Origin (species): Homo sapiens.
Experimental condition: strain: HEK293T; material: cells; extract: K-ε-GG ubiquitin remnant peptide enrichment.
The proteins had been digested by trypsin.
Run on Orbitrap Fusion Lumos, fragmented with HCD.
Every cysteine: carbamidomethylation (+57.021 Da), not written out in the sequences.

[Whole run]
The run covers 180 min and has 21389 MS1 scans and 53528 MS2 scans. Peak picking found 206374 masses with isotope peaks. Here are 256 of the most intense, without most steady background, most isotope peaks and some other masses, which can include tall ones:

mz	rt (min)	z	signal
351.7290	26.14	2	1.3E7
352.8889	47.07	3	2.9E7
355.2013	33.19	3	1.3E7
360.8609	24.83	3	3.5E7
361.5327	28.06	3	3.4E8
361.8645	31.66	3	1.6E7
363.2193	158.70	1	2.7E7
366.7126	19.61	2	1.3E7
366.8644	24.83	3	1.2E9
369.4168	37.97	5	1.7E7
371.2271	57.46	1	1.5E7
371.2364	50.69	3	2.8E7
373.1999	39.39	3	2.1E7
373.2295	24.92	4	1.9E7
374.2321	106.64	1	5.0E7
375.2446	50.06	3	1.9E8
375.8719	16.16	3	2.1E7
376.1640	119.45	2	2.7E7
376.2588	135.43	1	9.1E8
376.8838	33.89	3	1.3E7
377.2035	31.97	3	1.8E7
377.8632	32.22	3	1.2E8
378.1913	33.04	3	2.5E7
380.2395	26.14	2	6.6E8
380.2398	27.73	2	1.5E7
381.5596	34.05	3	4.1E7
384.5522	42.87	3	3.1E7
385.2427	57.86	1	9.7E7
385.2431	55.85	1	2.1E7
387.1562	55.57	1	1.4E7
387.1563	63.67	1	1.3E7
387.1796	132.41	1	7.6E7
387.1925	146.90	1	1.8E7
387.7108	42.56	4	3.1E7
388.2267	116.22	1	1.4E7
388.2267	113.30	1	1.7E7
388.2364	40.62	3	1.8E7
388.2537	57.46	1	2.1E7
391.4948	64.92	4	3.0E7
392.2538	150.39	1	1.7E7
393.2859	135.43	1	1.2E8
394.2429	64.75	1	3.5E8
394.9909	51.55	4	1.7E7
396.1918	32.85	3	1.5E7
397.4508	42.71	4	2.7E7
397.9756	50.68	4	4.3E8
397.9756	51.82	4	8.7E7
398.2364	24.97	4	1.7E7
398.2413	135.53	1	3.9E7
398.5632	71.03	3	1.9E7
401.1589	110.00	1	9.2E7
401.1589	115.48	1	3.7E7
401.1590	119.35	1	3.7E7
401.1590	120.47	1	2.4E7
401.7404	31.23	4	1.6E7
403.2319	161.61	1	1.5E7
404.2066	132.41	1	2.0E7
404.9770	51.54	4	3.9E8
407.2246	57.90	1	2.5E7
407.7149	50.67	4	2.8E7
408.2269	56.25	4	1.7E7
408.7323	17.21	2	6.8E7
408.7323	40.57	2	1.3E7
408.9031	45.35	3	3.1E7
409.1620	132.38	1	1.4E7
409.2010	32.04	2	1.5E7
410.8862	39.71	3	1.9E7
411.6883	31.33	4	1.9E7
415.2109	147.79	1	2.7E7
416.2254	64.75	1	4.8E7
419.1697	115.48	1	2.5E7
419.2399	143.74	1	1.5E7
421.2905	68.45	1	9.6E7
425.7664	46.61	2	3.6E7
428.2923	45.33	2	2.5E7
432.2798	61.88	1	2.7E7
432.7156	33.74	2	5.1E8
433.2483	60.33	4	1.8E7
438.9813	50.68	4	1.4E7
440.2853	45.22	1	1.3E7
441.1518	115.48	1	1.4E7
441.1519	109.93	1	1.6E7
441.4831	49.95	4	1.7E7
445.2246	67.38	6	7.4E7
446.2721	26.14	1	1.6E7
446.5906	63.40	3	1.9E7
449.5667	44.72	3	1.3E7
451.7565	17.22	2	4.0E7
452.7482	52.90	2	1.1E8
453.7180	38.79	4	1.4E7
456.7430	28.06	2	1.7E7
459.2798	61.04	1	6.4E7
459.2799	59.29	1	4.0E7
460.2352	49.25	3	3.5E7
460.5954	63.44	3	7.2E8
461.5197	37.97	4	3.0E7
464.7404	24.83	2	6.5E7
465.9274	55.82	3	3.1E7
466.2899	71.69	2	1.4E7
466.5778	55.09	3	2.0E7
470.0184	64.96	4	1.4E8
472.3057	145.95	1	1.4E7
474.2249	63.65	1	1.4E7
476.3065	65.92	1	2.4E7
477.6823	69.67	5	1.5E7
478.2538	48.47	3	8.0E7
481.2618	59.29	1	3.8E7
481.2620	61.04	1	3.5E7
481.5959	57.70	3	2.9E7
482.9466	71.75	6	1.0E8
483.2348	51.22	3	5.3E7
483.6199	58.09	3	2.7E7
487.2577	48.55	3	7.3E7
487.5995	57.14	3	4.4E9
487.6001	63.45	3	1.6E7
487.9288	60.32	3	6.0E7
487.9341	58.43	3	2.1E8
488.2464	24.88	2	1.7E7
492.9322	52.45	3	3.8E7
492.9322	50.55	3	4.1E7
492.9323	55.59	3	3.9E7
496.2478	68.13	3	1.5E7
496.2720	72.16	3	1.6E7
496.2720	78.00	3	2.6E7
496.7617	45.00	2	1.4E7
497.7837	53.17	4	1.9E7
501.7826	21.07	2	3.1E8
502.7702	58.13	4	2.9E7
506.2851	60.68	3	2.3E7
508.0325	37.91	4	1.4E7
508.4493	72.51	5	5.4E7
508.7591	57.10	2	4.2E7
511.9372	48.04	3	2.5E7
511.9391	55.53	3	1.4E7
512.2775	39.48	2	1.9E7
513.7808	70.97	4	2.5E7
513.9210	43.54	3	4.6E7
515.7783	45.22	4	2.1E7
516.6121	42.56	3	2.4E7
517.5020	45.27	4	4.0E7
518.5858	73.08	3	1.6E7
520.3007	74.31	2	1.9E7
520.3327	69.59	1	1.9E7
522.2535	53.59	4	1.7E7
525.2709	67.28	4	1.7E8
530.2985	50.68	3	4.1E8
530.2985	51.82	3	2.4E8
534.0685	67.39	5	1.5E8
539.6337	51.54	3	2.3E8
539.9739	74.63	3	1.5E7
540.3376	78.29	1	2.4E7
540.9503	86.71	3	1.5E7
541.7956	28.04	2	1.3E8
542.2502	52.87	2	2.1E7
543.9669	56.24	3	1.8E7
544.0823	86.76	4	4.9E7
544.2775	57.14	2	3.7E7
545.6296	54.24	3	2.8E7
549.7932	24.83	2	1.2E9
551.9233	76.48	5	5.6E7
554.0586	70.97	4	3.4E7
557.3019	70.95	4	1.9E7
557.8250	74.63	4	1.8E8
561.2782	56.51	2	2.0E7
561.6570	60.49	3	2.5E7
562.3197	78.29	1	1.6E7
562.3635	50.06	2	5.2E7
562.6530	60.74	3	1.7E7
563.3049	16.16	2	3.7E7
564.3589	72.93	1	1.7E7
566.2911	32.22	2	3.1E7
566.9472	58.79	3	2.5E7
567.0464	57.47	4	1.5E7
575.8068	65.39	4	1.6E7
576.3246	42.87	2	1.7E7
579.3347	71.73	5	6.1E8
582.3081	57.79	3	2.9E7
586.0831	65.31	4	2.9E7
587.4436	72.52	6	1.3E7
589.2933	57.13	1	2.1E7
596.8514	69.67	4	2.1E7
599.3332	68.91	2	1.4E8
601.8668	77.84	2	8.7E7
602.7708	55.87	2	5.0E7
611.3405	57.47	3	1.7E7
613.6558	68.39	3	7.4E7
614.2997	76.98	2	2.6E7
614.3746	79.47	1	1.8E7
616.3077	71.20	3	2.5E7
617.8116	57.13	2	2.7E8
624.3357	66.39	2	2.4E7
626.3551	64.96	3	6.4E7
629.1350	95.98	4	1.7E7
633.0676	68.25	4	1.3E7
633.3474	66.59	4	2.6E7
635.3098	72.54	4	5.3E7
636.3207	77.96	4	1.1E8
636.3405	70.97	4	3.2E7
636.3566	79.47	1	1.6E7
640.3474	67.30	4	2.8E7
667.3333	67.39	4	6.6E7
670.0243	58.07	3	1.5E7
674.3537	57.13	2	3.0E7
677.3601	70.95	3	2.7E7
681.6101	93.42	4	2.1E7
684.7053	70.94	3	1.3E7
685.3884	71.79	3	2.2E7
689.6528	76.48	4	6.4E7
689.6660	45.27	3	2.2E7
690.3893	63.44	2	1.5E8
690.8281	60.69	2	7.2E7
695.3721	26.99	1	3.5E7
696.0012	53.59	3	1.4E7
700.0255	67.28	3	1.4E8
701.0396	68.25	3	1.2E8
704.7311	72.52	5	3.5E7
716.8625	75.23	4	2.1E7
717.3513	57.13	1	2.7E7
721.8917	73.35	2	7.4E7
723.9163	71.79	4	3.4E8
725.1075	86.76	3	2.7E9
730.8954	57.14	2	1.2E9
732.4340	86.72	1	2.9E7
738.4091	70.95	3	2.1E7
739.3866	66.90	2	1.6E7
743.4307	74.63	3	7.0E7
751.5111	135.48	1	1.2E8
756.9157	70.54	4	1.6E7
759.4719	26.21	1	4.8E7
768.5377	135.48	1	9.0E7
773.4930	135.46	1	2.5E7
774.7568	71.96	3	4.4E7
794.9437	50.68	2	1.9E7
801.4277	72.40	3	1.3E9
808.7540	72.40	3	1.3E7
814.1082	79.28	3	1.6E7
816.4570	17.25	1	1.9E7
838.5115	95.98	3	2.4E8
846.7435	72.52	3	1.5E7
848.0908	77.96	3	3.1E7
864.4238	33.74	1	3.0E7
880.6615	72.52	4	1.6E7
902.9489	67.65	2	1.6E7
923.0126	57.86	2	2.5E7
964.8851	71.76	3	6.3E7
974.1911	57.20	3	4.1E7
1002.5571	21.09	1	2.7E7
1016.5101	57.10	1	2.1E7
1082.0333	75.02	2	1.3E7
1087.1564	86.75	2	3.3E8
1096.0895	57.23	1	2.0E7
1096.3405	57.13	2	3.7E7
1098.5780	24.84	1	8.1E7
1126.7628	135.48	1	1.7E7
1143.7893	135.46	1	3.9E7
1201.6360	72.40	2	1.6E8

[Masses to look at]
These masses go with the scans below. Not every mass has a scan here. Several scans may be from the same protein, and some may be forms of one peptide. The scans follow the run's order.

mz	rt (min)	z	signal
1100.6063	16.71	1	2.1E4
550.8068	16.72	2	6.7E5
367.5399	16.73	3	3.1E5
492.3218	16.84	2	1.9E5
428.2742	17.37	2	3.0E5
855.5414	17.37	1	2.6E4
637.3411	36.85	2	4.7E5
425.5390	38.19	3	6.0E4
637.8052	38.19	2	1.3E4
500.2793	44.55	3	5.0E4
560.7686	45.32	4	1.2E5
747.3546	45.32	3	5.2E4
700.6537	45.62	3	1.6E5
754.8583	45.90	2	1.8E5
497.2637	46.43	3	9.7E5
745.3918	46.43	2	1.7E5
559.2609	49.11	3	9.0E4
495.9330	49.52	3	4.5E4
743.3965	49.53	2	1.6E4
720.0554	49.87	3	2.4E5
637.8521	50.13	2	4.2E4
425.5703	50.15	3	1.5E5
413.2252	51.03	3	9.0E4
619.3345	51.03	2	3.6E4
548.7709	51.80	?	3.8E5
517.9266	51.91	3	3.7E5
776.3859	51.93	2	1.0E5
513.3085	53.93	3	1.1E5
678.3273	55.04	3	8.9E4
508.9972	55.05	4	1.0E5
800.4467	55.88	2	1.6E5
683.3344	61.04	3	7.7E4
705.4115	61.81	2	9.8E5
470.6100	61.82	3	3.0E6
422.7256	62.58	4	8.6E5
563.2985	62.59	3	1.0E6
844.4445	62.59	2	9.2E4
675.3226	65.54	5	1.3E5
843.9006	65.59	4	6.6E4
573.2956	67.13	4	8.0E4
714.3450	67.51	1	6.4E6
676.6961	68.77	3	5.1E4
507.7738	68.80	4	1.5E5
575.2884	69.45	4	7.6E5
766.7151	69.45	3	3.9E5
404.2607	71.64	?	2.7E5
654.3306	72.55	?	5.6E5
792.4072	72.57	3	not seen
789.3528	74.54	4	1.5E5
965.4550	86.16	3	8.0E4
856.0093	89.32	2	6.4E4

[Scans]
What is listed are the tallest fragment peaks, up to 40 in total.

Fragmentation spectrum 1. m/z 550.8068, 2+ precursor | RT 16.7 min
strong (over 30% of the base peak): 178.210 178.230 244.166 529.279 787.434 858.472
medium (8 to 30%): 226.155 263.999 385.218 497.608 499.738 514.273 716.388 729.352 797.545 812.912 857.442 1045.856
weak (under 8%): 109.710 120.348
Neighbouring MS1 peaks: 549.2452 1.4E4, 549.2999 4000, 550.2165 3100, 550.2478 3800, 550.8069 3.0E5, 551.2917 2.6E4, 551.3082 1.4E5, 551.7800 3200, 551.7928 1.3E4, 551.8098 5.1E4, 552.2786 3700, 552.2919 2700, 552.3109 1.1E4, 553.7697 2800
Ion assignments:
- y2, 244.166
- y7, 716.388
- y8, 787.434
- y9, 858.472
- b3, 385.218
- b5, 529.279
- b7, 729.352
- b8, 857.442
- y2-H2O, 226.155
Best candidate: K(gg)AASGEAKPK
Reliability: high, 99%

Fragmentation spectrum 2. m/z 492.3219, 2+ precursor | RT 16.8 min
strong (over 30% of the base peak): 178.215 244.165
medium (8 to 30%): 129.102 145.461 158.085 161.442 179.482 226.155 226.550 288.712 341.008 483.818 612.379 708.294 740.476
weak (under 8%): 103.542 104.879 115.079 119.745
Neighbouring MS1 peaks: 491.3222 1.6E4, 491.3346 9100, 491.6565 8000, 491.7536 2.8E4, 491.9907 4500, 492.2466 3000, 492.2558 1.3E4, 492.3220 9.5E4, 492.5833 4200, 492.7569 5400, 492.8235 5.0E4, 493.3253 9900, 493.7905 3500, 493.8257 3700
Ion assignments:
- y2, 244.165
- b5, 612.379
- b6, 740.476
- y1-H2O, 129.102
- y2-H2O, 226.155
- precursor-NH3²⁺, 483.818
Best candidate: K(gg)AKVAKPK
Reliability: low, 60%
Runners-up: KAK(gg)VAKPK [very low, 25%]; another sequence or form [very low, 15%]

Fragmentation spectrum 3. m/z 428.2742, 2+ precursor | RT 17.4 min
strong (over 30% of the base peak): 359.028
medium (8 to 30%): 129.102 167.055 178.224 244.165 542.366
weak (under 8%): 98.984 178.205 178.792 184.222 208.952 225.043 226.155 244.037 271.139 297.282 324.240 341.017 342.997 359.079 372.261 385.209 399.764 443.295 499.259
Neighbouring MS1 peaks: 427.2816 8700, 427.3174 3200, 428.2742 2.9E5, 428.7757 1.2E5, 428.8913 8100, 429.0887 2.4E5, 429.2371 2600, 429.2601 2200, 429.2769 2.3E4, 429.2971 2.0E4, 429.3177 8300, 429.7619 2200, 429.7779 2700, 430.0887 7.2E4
Ion assignments:
- y2, 244.165
- y3, 372.261
- y4, 443.295
- y5, 542.366
- y1-H2O, 129.102
- y2-H2O, 226.155
Best candidate: AK(gg)VAKPK
Reliability: fairly high, 90%

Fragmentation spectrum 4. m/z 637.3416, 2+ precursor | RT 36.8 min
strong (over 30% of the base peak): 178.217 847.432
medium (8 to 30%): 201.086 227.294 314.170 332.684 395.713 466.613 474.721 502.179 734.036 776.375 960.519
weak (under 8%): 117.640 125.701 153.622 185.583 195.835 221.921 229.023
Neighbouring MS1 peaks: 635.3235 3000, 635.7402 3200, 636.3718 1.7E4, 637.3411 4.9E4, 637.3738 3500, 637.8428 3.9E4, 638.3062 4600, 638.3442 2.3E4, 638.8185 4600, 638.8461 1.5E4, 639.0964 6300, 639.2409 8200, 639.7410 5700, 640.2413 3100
Ion assignments:
- y6, 776.375
- y7, 847.432
- y8, 960.519
- b2, 201.086
- b3, 314.170
Best candidate: AEIIADK(gg)QSGK
Reliability: medium, 75%
Runners-up: AEIIADKQSGK(gg) [very low, 15%]

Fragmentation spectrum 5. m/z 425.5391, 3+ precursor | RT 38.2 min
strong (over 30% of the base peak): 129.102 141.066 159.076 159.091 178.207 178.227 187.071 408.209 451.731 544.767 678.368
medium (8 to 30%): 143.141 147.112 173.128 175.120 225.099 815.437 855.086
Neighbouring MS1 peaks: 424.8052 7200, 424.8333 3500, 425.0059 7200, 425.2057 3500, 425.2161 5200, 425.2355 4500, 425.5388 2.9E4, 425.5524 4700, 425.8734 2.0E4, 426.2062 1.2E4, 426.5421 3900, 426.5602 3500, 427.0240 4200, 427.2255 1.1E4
Ion assignments:
- y1, 175.120
- y5, 678.368
- y6, 815.437
- y6²⁺, 408.209
- y7²⁺, 451.731
- y8²⁺, 544.767
- b2, 187.071
- a2, 159.076
- internal SH, 225.099
- immonium W, 159.091
Best candidate: GEWSHGFK(gg)GR
Reliability: high, 99%

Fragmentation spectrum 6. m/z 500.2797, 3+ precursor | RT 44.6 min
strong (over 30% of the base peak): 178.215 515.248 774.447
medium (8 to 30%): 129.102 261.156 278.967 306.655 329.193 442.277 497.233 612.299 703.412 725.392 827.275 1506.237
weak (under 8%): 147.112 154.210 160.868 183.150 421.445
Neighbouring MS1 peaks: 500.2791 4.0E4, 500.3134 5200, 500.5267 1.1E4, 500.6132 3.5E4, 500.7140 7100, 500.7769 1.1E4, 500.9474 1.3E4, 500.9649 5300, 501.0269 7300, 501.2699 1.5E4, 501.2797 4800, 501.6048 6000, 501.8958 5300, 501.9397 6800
Ion assignments:
- y1, 147.112
- y2, 261.156
- y5, 703.412
- y6, 774.447
- b5, 515.248
- b6, 612.299
- b6²⁺, 306.655
- b7, 725.392
- y1-H2O, 129.102
- b5-H2O, 497.233
Best candidate: KEAADPLASK(gg)LNK
Reliability: high, 98%

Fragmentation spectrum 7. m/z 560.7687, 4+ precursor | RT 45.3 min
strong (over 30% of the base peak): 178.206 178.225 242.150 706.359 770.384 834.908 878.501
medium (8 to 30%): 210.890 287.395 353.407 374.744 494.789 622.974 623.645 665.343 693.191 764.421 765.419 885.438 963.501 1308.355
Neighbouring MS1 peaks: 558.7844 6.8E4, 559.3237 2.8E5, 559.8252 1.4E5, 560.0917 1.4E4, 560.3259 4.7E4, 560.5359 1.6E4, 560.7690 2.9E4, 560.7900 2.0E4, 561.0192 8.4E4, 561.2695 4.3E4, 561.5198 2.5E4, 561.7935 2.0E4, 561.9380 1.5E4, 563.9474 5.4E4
Ion assignments:
- y11²⁺, 706.359
- y12²⁺, 770.384
- y13²⁺, 834.908
- y14²⁺, 885.438
- y15³⁺, 622.974
Best candidate: GQMGPTEQGPYAK(gg)TYEGRR
Reliability: fairly high, 90%

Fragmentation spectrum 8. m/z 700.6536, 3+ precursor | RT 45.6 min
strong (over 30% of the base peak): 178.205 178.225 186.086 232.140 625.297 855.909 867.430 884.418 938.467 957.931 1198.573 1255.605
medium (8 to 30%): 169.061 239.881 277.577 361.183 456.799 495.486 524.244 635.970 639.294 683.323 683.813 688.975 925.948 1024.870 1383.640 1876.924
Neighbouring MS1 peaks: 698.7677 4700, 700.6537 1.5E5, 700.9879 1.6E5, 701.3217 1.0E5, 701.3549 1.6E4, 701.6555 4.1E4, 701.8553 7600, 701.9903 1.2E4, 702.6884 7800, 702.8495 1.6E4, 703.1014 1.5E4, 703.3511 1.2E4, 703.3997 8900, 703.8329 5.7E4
Ion assignments:
- y2, 232.140
- y3, 361.183
- y4, 524.244
- y5, 625.297
- y6, 867.430
- y7, 938.467
- y9, 1198.573
- y10, 1255.605
- y11, 1383.640
- y14²⁺, 855.909
- y15²⁺, 884.418
- y16²⁺, 957.931
- b2, 186.086
- y11-H2O²⁺, 683.323
- y11-NH3²⁺, 683.813
- b2-NH3, 169.061
Best candidate: GQM(ox)GPTEQGPYAK(gg)TYEGR
Reliability: high, 99%

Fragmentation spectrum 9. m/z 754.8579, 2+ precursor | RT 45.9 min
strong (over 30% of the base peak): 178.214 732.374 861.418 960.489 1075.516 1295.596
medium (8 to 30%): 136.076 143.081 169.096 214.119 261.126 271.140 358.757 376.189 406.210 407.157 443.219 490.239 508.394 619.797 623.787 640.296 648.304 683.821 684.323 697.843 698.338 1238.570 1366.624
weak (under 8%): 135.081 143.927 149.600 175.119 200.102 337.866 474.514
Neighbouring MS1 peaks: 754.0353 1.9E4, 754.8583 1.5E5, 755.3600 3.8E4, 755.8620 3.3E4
Ion assignments:
- y1, 175.119
- y3, 376.189
- y4, 490.239
- y5, 732.374
- y6, 861.418
- y7, 960.489
- y8, 1075.516
- y9, 1238.570
- y9²⁺, 619.797
- y10, 1295.596
- y11, 1366.624
- y11²⁺, 683.821
- b2, 143.081
- b3, 214.119
- b4, 271.140
- b7, 648.304
- internal AAG, 200.102
- internal AGYD, 407.157
- immonium Y, 136.076
- y11²⁺+i, 684.323
Best candidate: AAAGYDVEK(gg)NNSR
Reliability: high, 99%

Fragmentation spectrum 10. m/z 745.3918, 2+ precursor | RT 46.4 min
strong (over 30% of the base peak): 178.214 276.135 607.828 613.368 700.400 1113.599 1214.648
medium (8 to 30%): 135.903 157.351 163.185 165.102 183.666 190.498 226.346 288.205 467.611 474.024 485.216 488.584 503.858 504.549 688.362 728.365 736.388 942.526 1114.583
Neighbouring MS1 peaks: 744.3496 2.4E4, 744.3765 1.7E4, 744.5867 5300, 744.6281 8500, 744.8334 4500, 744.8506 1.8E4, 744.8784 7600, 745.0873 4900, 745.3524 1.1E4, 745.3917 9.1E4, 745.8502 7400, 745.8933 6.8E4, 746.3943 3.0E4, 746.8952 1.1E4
Ion assignments:
- y2, 288.205
- y5, 613.368
- y6, 700.400
- y9, 1113.599
- y10, 1214.648
- y10²⁺, 607.828
- b2, 276.135
- precursor-H2O²⁺, 736.388
Best candidate: FQTGNK(gg)SPEVLR
Reliability: high, 99%

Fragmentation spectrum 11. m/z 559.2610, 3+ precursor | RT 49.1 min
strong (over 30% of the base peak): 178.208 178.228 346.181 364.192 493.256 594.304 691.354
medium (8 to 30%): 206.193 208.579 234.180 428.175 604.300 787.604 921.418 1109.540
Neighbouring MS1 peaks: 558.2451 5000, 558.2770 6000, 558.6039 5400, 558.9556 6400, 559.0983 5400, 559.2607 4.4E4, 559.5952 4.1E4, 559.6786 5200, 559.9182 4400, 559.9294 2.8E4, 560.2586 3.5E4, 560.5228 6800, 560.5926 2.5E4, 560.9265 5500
Ion assignments:
- y4, 493.256
- y5, 594.304
- y6, 691.354
- y6²⁺, 346.181
- y8, 921.418
Best candidate: SPK(gg)DNVDDPTGNFR
Reliability: fairly high, 90%

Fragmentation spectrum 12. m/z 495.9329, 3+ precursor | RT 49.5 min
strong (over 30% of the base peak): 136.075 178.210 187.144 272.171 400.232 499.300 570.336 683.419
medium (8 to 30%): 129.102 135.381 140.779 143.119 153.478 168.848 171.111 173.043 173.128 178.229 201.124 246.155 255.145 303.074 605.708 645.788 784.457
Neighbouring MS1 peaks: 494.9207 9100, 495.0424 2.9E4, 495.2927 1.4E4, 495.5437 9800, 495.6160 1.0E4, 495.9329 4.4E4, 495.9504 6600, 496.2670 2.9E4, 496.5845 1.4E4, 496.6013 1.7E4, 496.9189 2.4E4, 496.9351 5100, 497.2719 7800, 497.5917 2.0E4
Ion assignments:
- y2, 272.171
- y3, 400.232
- y4, 499.300
- y5, 570.336
- y6, 683.419
- y2-NH3, 255.145
- internal AV-CO, 143.119
- internal AV, 171.111
- internal VT-CO, 173.128
- internal VT, 201.124
Best candidate: ECK(gg)AVTLAVQPR
Reliability: high, 99%

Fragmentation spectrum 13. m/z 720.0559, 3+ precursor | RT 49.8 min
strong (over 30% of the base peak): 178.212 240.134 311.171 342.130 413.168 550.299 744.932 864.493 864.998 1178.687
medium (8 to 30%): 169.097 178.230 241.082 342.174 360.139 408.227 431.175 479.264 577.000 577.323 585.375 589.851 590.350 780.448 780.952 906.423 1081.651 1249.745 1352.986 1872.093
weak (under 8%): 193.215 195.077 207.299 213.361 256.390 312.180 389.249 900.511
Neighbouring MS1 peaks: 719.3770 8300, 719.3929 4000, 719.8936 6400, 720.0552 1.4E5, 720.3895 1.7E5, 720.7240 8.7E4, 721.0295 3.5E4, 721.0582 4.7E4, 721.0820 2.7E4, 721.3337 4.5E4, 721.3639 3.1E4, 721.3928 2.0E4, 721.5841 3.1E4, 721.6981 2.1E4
Ion assignments:
- y2, 389.249
- y4, 585.375
- y9, 1081.651
- y10, 1178.687
- y10²⁺, 589.851
- y11, 1249.745
- y14²⁺, 744.932
- y15²⁺, 780.448
- y17²⁺, 864.493
- b3, 360.139
- b4, 431.175
- b2-H2O, 241.082
- b3-H2O, 342.130
- b4-H2O, 413.168
- internal AP, 169.097
- internal APA, 240.134
- internal APAA, 311.171
- internal PAAPA, 408.227
- internal PAAPAA, 479.264
- y10²⁺+i, 590.350
- y15²⁺+i, 780.952
- y17²⁺+i, 864.998
Best candidate: (ac)-SETAPAAPAAAPPAEKAPVK(gg)K
Reliability: fairly high, 90%

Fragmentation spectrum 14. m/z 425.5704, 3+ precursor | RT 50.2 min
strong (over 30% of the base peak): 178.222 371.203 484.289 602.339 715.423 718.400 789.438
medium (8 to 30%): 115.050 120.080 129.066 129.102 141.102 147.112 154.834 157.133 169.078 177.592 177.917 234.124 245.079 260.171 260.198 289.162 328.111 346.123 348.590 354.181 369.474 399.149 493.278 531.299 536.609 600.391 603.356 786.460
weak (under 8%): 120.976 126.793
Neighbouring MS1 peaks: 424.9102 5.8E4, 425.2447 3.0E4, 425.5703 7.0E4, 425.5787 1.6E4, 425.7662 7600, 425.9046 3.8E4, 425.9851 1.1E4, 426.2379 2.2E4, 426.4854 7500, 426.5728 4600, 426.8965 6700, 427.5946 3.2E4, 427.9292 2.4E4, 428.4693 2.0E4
Ion assignments:
- y3, 289.162
- y4, 531.299
- y5, 602.339
- y6, 715.423
- y7, 786.460
- b2, 129.066
- internal AK(gg)G, 371.203
- internal IAK(gg)G, 484.289
- immonium F, 120.080
Best candidate: AGVNFAIAK(gg)GGR
Reliability: high, 99%

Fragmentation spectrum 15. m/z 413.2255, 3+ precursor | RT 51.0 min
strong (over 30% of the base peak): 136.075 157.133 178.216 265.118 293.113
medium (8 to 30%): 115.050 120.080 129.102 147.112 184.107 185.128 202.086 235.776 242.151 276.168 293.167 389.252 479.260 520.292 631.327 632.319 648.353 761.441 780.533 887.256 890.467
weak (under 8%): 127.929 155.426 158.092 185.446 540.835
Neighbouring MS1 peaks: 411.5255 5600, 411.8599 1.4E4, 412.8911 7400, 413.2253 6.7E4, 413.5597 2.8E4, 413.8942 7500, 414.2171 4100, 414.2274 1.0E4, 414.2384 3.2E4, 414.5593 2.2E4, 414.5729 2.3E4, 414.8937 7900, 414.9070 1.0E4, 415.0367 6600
Ion assignments:
- y1, 147.112
- y2, 389.252
- y3, 520.292
- y4, 648.353
- y5, 761.441
- y6, 890.467
- b2, 185.128
- y1-H2O, 129.102
- y4-NH3, 631.327
- a2, 157.133
- internal LQ, 242.151
- internal YE-CO, 265.118
- internal YE, 293.113
- immonium Y, 136.075
Best candidate: AIYELQMK(gg)K
Reliability: high, 99%

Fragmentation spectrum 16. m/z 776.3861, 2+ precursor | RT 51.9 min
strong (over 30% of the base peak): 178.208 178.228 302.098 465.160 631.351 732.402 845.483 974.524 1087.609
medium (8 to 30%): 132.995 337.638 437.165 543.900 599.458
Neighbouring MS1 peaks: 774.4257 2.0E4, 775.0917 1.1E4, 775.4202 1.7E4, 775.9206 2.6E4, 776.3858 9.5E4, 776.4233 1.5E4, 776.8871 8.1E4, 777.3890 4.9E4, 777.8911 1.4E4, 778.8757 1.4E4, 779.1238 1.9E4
Ion assignments:
- y6, 631.351
- y7, 732.402
- y8, 845.483
- y9, 974.524
- y10, 1087.609
- b3, 302.098
- b4, 465.160
- a4, 437.165
Best candidate: ADDYIEITGAGGK(gg)K
Reliability: fairly high, 85%
Runners-up: ADDYIEITGAGGKK(gg) [very low, 5%]

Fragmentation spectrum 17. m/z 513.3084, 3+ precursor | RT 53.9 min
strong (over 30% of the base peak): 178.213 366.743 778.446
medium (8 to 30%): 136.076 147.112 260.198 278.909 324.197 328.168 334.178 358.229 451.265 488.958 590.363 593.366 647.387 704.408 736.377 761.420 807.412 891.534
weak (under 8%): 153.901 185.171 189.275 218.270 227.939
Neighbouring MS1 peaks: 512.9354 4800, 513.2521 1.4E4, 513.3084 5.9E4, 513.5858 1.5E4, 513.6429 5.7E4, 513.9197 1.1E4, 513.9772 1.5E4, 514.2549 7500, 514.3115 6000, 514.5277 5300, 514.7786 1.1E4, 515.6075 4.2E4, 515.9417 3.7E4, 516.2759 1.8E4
Ion assignments:
- y1, 147.112
- y2, 260.198
- y5, 593.366
- y7, 778.446
- y8, 891.534
- b4, 647.387
- b4²⁺, 324.197
- y7-NH3, 761.420
- internal GYL, 334.178
- immonium Y, 136.076
Best candidate: KIYK(gg)IGQGYLIK
Reliability: medium, 65%
Runners-up: K(gg)IYKIGQGYLIK [very low, 20%]

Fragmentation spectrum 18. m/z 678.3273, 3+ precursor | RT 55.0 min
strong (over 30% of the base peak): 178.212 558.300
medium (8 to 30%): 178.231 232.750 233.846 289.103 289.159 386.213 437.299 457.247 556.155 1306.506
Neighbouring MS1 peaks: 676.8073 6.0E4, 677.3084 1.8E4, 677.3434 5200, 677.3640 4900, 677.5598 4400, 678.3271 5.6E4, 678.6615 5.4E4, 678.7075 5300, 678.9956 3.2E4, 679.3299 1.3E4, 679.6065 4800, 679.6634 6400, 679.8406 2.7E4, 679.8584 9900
Ion assignments:
- y2, 289.159
- y3, 386.213
- y4, 457.247
- y5, 558.300
Best candidate: NPIDHVSFYCK(gg)TAPNR
Reliability: fairly high, 90%

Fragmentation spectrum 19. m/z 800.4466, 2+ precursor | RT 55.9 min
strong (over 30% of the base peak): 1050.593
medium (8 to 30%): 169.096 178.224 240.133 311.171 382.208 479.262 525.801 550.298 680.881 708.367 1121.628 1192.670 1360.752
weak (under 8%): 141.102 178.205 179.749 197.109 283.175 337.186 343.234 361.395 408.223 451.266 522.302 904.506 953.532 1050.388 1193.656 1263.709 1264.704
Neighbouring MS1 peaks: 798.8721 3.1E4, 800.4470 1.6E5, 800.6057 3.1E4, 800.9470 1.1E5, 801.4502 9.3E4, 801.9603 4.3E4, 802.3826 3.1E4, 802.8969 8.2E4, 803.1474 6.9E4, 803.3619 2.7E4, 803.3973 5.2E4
Ion assignments:
- y3, 343.234
- y8, 953.532
- y9, 1050.593
- y9²⁺, 525.801
- y10, 1121.628
- y11, 1192.670
- y12, 1263.709
- y13, 1360.752
- y13²⁺, 680.881
- b2, 169.096
- b3, 240.133
- b4, 337.186
- b5, 408.223
- b6, 479.262
- b7, 550.298
- a2, 141.102
- a6, 451.266
- a7, 522.302
- internal AAPA, 311.171
- internal PPAEK(gg)A, 708.367
Best candidate: PAAPAAAPPAEK(gg)APVK
Reliability: high, 99%

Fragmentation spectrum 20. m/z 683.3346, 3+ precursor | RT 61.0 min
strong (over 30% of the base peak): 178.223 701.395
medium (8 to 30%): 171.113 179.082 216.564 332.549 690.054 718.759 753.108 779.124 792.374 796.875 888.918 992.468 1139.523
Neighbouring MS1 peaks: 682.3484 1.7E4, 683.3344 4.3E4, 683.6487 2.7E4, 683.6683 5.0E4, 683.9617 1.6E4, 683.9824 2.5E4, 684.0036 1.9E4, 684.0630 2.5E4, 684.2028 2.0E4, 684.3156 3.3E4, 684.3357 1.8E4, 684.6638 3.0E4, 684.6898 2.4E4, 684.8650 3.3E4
Ion assignments:
- y5, 792.374
- y8, 1139.523
- y12²⁺, 796.875
- y14²⁺, 888.918
- b2, 171.113
Best candidate: AVTPSPEQVFAECSQK(gg)R
Reliability: fairly high, 90%

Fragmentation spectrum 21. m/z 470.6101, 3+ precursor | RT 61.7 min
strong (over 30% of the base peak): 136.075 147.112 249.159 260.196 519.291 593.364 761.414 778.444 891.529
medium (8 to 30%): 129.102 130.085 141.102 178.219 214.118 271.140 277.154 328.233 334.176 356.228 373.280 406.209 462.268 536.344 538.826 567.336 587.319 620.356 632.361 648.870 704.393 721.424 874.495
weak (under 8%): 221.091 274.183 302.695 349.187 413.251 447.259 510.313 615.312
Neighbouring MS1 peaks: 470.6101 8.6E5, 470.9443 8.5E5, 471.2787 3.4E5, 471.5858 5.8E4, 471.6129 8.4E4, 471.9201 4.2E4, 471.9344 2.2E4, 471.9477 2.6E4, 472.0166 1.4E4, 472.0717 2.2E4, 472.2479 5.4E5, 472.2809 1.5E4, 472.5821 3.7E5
Ion assignments:
- y1, 147.112
- y2, 260.196
- y3, 373.280
- y4, 536.344
- y5, 593.364
- y6, 721.424
- y7, 778.444
- y8, 891.529
- y9²⁺, 567.336
- y10²⁺, 648.870
- b2, 277.154
- b3, 519.291
- b10²⁺, 632.361
- y1-H2O, 129.102
- y1-NH3, 130.085
- y6-NH3, 704.393
- y7-NH3, 761.414
- a2, 249.159
- internal GY, 221.091
- internal K(gg)I-CO, 328.233
- internal GYL, 334.176
- internal K(gg)I, 356.228
- internal YK(gg), 406.209
- internal K(gg)IG, 413.251
- internal GYLI, 447.259
- immonium Y, 136.075
Best candidate: IYK(gg)IGQGYLIK
Reliability: high, 99%

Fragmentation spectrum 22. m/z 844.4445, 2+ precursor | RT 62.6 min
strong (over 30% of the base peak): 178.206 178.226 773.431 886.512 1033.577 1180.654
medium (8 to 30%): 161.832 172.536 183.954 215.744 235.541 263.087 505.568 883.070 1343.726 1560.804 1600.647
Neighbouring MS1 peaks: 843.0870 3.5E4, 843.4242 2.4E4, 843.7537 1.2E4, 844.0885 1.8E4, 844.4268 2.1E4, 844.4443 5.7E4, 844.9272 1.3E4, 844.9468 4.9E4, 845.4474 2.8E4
Ion assignments:
- y5, 773.431
- y6, 886.512
- y7, 1033.577
- y8, 1180.654
- y9, 1343.726
Best candidate: KTDYFFLEVQK(gg)R
Reliability: fairly high, 90%

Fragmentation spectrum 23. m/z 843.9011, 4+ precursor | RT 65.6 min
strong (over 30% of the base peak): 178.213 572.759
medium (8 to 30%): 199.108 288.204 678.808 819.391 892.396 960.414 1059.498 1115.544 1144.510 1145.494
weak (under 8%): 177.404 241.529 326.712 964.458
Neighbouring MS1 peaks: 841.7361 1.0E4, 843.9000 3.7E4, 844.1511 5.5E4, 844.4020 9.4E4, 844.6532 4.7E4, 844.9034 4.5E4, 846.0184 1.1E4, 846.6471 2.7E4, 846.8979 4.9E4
Ion assignments:
- y2, 288.204
- y10, 1144.510
- y10²⁺, 572.759
- b2, 199.108
Best candidate: TPSSDVLVFDYTK(gg)HPSKPDPSGECNPDLR
Reliability: very low, 30%
Runners-up: TPSSDVLVFDYTKHPSK(gg)PDPSGECNPDLR [very low, 30%]; another sequence or form [low, 40%]

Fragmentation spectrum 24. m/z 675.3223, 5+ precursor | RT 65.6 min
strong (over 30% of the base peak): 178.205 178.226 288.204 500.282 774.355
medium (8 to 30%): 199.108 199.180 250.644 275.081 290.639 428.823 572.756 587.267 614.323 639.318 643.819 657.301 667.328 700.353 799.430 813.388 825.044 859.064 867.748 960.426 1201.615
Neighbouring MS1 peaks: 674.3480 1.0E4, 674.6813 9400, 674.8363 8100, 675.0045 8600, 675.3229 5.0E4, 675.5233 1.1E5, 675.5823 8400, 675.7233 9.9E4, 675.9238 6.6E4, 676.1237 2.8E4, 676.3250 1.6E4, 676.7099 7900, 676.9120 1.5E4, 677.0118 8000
Ion assignments:
- y2, 288.204
- y4, 500.282
- y4²⁺, 250.644
- y5, 614.323
- y6, 774.355
- y8, 960.426
- y10²⁺, 572.756
- b2, 199.108
- b6, 587.267
- b7, 700.353
- internal CN, 275.081
Best candidate: TPSSDVLVFDYTKHPSK(gg)PDPSGECNPDLR
Reliability: low, 50%
Runners-up: TPSSDVLVFDYTK(gg)HPSKPDPSGECNPDLR [low, 40%]

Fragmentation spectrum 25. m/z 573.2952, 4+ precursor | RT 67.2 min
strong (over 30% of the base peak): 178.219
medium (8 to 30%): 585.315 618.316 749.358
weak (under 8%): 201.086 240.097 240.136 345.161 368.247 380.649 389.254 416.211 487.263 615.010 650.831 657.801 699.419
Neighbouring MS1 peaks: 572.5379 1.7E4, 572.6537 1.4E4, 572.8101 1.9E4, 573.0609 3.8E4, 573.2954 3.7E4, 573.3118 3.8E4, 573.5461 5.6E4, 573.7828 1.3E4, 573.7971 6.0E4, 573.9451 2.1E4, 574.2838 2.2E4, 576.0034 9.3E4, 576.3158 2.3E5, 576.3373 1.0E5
Ion assignments:
- y2, 389.254
- y4, 618.316
- y5, 749.358
- b10²⁺, 585.315
- b11²⁺, 650.831
- b2-H2O, 240.136
Best candidate: EKPKPTPDYLMQLMNDK(gg)K
Reliability: fairly high, 85%
Runners-up: another sequence or form [very low, 15%]

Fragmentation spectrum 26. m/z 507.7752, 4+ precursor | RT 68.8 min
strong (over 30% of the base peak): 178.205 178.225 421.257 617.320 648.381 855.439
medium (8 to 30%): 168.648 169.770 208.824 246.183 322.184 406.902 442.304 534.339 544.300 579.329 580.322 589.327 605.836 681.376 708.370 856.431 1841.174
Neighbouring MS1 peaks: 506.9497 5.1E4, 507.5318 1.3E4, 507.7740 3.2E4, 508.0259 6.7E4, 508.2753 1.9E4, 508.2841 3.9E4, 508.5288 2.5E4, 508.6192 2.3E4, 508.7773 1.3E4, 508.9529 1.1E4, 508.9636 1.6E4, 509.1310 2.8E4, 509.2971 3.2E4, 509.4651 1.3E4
Ion assignments:
- y2, 246.183
- y4, 442.304
- y9²⁺, 617.320
- b3, 322.184
- b4, 421.257
- b5, 534.339
- b6, 648.381
Best candidate: HLAVLNFPK(gg)YCEPVVK
Reliability: fairly high, 90%

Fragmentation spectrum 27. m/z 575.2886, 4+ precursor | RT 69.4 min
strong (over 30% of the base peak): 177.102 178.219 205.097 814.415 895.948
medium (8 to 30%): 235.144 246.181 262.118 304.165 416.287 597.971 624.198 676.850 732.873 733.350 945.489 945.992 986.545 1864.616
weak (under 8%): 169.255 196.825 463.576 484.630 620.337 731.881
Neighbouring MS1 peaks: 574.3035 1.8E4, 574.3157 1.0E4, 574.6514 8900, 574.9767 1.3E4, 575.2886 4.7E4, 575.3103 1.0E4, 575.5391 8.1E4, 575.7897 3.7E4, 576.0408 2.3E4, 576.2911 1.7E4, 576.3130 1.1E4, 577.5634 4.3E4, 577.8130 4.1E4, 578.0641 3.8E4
Ion assignments:
- y2, 246.181
- y4, 416.287
- y12²⁺, 676.850
- y14²⁺, 814.415
- y15²⁺, 895.948
- y16²⁺, 945.489
- b2, 205.097
- b3, 262.118
- y13-H2O²⁺, 731.881
- a2, 177.102
- internal GFV, 304.165
- y16²⁺+i, 945.992
Best candidate: GFGFVYFQNHDAADK(gg)AAVVK
Reliability: fairly high, 90%

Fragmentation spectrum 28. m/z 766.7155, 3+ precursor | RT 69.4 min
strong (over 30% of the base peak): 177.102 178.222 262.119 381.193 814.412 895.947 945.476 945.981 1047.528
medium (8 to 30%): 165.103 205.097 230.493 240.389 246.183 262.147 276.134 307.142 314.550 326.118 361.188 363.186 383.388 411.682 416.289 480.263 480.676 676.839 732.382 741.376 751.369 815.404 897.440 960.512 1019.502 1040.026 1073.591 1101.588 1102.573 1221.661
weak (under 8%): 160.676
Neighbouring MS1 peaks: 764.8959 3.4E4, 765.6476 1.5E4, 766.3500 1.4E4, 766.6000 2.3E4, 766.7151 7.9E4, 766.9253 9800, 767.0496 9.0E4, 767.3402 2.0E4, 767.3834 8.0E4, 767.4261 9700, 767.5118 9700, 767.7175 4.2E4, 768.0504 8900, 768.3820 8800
Same neutral mass as scan 27, at another charge and at about the same time. Shared peaks include scan 27's b2, b3, y2, y4, y12²⁺, y14²⁺, y15²⁺ and y16²⁺.
Ion assignments:
- y2, 246.183
- y4, 416.289
- y10, 1101.588
- y12²⁺, 676.839
- y14²⁺, 814.412
- y15²⁺, 895.947
- y16²⁺, 945.476
- y18²⁺, 1047.528
- b2, 205.097
- b3, 262.119
- a2, 177.102
- internal FQ, 276.134
- y16²⁺+i, 945.981
Best candidate: GFGFVYFQNHDAADK(gg)AAVVK
Reliability: medium, 80%
Runners-up: GFGFVYFQNHDAADKAAVVK(gg) [very low, 10%]

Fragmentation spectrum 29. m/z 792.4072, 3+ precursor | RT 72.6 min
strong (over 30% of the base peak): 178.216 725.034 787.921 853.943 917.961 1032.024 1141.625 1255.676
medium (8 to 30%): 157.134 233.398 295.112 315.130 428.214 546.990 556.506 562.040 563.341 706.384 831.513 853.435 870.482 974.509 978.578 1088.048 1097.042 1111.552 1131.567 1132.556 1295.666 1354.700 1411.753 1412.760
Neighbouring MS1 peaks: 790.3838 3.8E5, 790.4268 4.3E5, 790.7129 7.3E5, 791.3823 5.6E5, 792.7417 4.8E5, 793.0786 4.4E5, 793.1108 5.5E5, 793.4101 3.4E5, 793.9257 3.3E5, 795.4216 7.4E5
Ion assignments:
- y6, 831.513
- y7, 978.578
- y8, 1141.625
- y9, 1255.676
- y11, 1411.753
- y11²⁺, 706.384
- y12²⁺, 787.921
- y13²⁺, 853.435
- y14²⁺, 917.961
- y15²⁺, 974.509
- y16²⁺, 1032.024
- y18²⁺, 1131.567
- b4, 428.214
- a2, 157.134
- internal MY, 295.112
- internal AQD, 315.130
- y13²⁺+i, 853.943
- y11+i, 1412.760
Best candidate: IAQDLEMYGVNYFSIKNK(gg)K
Reliability: low, 40%
Runners-up: IAQDLEMYGVNYFSIK(gg)NKK [very low, 35%]; IAQDLEMYGVNYFSIKNKK(gg) [very low, 20%]

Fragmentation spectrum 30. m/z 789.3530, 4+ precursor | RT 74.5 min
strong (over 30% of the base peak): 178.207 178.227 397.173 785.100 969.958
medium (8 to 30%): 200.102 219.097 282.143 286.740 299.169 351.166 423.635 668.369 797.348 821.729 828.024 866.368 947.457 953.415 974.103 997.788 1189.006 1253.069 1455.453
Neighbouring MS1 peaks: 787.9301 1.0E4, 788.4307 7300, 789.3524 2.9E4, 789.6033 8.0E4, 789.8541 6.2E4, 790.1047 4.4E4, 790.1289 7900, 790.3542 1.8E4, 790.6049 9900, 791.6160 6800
Ion assignments:
- y2, 219.097
- y13²⁺, 797.348
- b2, 200.102
- b3, 299.169
- y20-NH3²⁺, 1189.006
- b3-NH3, 282.143
- b4-NH3, 397.173
- precursor-NH3⁴⁺, 785.100
Best candidate: QAVDFLSNEGHIYSTVDDDHFK(gg)STDAE
Reliability: low, 60%
Runners-up: another sequence or form [low, 40%]

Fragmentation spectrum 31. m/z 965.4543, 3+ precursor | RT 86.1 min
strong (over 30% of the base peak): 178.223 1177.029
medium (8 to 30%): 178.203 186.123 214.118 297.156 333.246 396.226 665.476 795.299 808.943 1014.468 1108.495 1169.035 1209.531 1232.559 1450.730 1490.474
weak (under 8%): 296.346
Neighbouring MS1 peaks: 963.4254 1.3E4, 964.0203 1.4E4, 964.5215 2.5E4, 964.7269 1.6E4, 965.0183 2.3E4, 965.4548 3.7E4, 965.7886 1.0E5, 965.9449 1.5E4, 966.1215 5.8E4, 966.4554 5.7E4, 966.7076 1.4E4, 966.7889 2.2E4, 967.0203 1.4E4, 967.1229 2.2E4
Ion assignments:
- y8, 1108.495
- y9, 1209.531
- y19²⁺, 1177.029
- b2, 214.118
- y20-NH3²⁺, 1232.559
- b3-H2O, 297.156
- b4-H2O, 396.226
- a2, 186.123
Best candidate: NVTVQPDDPISFMQLTAK(gg)NEMNCK
Reliability: low, 60%
Runners-up: another sequence or form [low, 40%]

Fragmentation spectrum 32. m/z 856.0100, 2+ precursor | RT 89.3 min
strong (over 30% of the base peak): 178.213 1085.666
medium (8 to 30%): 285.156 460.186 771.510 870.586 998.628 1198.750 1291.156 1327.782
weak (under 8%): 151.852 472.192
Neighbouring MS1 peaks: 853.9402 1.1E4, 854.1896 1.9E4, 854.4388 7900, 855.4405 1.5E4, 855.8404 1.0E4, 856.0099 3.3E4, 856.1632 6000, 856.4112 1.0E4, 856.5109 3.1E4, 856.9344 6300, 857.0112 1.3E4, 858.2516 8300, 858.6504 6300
Ion assignments:
- y7, 771.510
- y8, 870.586
- y9, 998.628
- y10, 1085.666
- y11, 1198.750
- y12, 1327.782
- b3, 285.156
Best candidate: IGNVEISQVTIVGIIR
Reliability: fairly high, 90%

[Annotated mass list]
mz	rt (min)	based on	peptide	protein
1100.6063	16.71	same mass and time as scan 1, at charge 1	K(gg)AASGEAKPK	H1-2 (or a close relative)
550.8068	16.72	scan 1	K(gg)AASGEAKPK	H1-2 (or a close relative)
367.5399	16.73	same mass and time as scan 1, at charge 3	K(gg)AASGEAKPK	H1-2 (or a close relative)
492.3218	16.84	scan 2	K(gg)AKVAKPK (site uncertain)	H1-2
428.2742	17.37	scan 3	AK(gg)VAKPK	H1-2
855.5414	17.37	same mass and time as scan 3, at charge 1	AK(gg)VAKPK	H1-2
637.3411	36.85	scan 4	AEIIADK(gg)QSGK (site uncertain)	HNRNPA0
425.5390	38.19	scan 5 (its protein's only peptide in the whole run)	GEWSHGFK(gg)GR	JPH1 (rests on one peptide)
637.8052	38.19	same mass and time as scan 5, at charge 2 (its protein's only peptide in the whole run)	GEWSHGFK(gg)GR	JPH1 (rests on one peptide)
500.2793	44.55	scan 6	KEAADPLASK(gg)LNK	COPB1
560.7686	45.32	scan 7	GQMGPTEQGPYAK(gg)TYEGRR	CLCC1
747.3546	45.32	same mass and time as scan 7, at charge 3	GQMGPTEQGPYAK(gg)TYEGRR	CLCC1
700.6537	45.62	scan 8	GQM(ox)GPTEQGPYAK(gg)TYEGR	CLCC1
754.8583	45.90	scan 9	AAAGYDVEK(gg)NNSR	H1-2 (or a close relative)
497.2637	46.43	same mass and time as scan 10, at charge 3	FQTGNK(gg)SPEVLR	CLCC1
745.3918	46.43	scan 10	FQTGNK(gg)SPEVLR	CLCC1
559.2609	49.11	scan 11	SPK(gg)DNVDDPTGNFR	LMAN2
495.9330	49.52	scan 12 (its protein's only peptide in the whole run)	ECK(gg)AVTLAVQPR	BTAF1 (rests on one peptide)
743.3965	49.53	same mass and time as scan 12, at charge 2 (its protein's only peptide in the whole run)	ECK(gg)AVTLAVQPR	BTAF1 (rests on one peptide)
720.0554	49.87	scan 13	(ac)-SETAPAAPAAAPPAEKAPVK(gg)K	H1-2
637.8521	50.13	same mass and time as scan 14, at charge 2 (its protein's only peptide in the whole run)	AGVNFAIAK(gg)GGR	SMARCAL1 (rests on one peptide)
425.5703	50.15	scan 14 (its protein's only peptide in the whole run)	AGVNFAIAK(gg)GGR	SMARCAL1 (rests on one peptide)
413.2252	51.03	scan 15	AIYELQMK(gg)K	ZZEF1
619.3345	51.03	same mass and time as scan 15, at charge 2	AIYELQMK(gg)K	ZZEF1
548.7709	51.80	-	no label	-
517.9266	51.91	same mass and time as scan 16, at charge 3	ADDYIEITGAGGK(gg)K (site uncertain)	SAMHD1
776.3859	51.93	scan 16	ADDYIEITGAGGK(gg)K (site uncertain)	SAMHD1
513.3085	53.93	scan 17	KIYK(gg)IGQGYLIK (site uncertain)	RPL3
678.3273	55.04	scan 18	NPIDHVSFYCK(gg)TAPNR	SAMHD1
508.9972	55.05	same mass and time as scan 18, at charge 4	NPIDHVSFYCK(gg)TAPNR	SAMHD1
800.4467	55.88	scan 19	PAAPAAAPPAEK(gg)APVK	H1-2
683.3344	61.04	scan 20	AVTPSPEQVFAECSQK(gg)R	ZZEF1
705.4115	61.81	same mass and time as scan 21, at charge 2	IYK(gg)IGQGYLIK	RPL3
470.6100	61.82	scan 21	IYK(gg)IGQGYLIK	RPL3
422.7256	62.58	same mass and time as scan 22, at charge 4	KTDYFFLEVQK(gg)R	ZZEF1
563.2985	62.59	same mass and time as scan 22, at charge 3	KTDYFFLEVQK(gg)R	ZZEF1
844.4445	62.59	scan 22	KTDYFFLEVQK(gg)R	ZZEF1
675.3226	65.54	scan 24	TPSSDVLVFDYTKHPSK(gg)PDPSGECNPDLR (site uncertain)	RBBP4
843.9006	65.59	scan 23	TPSSDVLVFDYTK(gg)HPSKPDPSGECNPDLR (only a guess)	RBBP4, if the peptide is right
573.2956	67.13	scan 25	EKPKPTPDYLMQLMNDK(gg)K	QKI
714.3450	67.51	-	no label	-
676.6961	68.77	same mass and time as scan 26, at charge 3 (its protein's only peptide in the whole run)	HLAVLNFPK(gg)YCEPVVK	ORC5 (rests on one peptide)
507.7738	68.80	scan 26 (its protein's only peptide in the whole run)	HLAVLNFPK(gg)YCEPVVK	ORC5 (rests on one peptide)
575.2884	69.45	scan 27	GFGFVYFQNHDAADK(gg)AAVVK	HNRNPA0
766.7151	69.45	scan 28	GFGFVYFQNHDAADK(gg)AAVVK (site uncertain)	HNRNPA0
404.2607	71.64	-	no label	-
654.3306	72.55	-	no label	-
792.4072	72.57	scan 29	IAQDLEMYGVNYFSIKNK(gg)K (site uncertain)	MSN
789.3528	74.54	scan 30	QAVDFLSNEGHIYSTVDDDHFK(gg)STDAE (uncertain)	RPA2, if the peptide is right
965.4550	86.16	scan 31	NVTVQPDDPISFMQLTAK(gg)NEMNCK (uncertain)	COPB1, if the peptide is right
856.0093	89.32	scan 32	IGNVEISQVTIVGIIR	RPA2

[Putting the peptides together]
- Scans 1, 2, 3, 9, 13 and 19: 6 peptides of Histone H1.2 (H1-2, P16403). These scans cover residues 2-22, 67-79, 110-119 and 176-183 of its 213 residues. 2 of the peptides could also come from a close relative.
- Scans 4, 27 and 28: 2 peptides of Heterogeneous nuclear ribonucleoprotein A0 (HNRNPA0, Q13151). These scans cover residues 127-137 and 140-159 of its 305 residues.
- Scans 7, 8 and 10: 3 peptides of Chloride channel CLIC-like protein 1 (CLCC1, Q96S66). These scans cover residues 402-420 and 432-443 of its 551 residues.
- Scans 15, 20 and 22: 3 peptides of Zinc finger ZZ-type and EF-hand domain-containing protein 1 (ZZEF1, O43149). These scans cover residues 2072-2088 and 2483-2502 of its 2961 residues.
- Scans 16 and 18: 2 peptides of Deoxynucleoside triphosphate triphosphohydrolase SAMHD1 (SAMHD1, Q9Y3Z3). These scans cover residues 393-406 and 513-528 of its 626 residues.
- Scans 17 and 21: 2 peptides of Large ribosomal subunit protein uL3 (RPL3, P39023). These scans cover residues 283-294 of its 403 residues.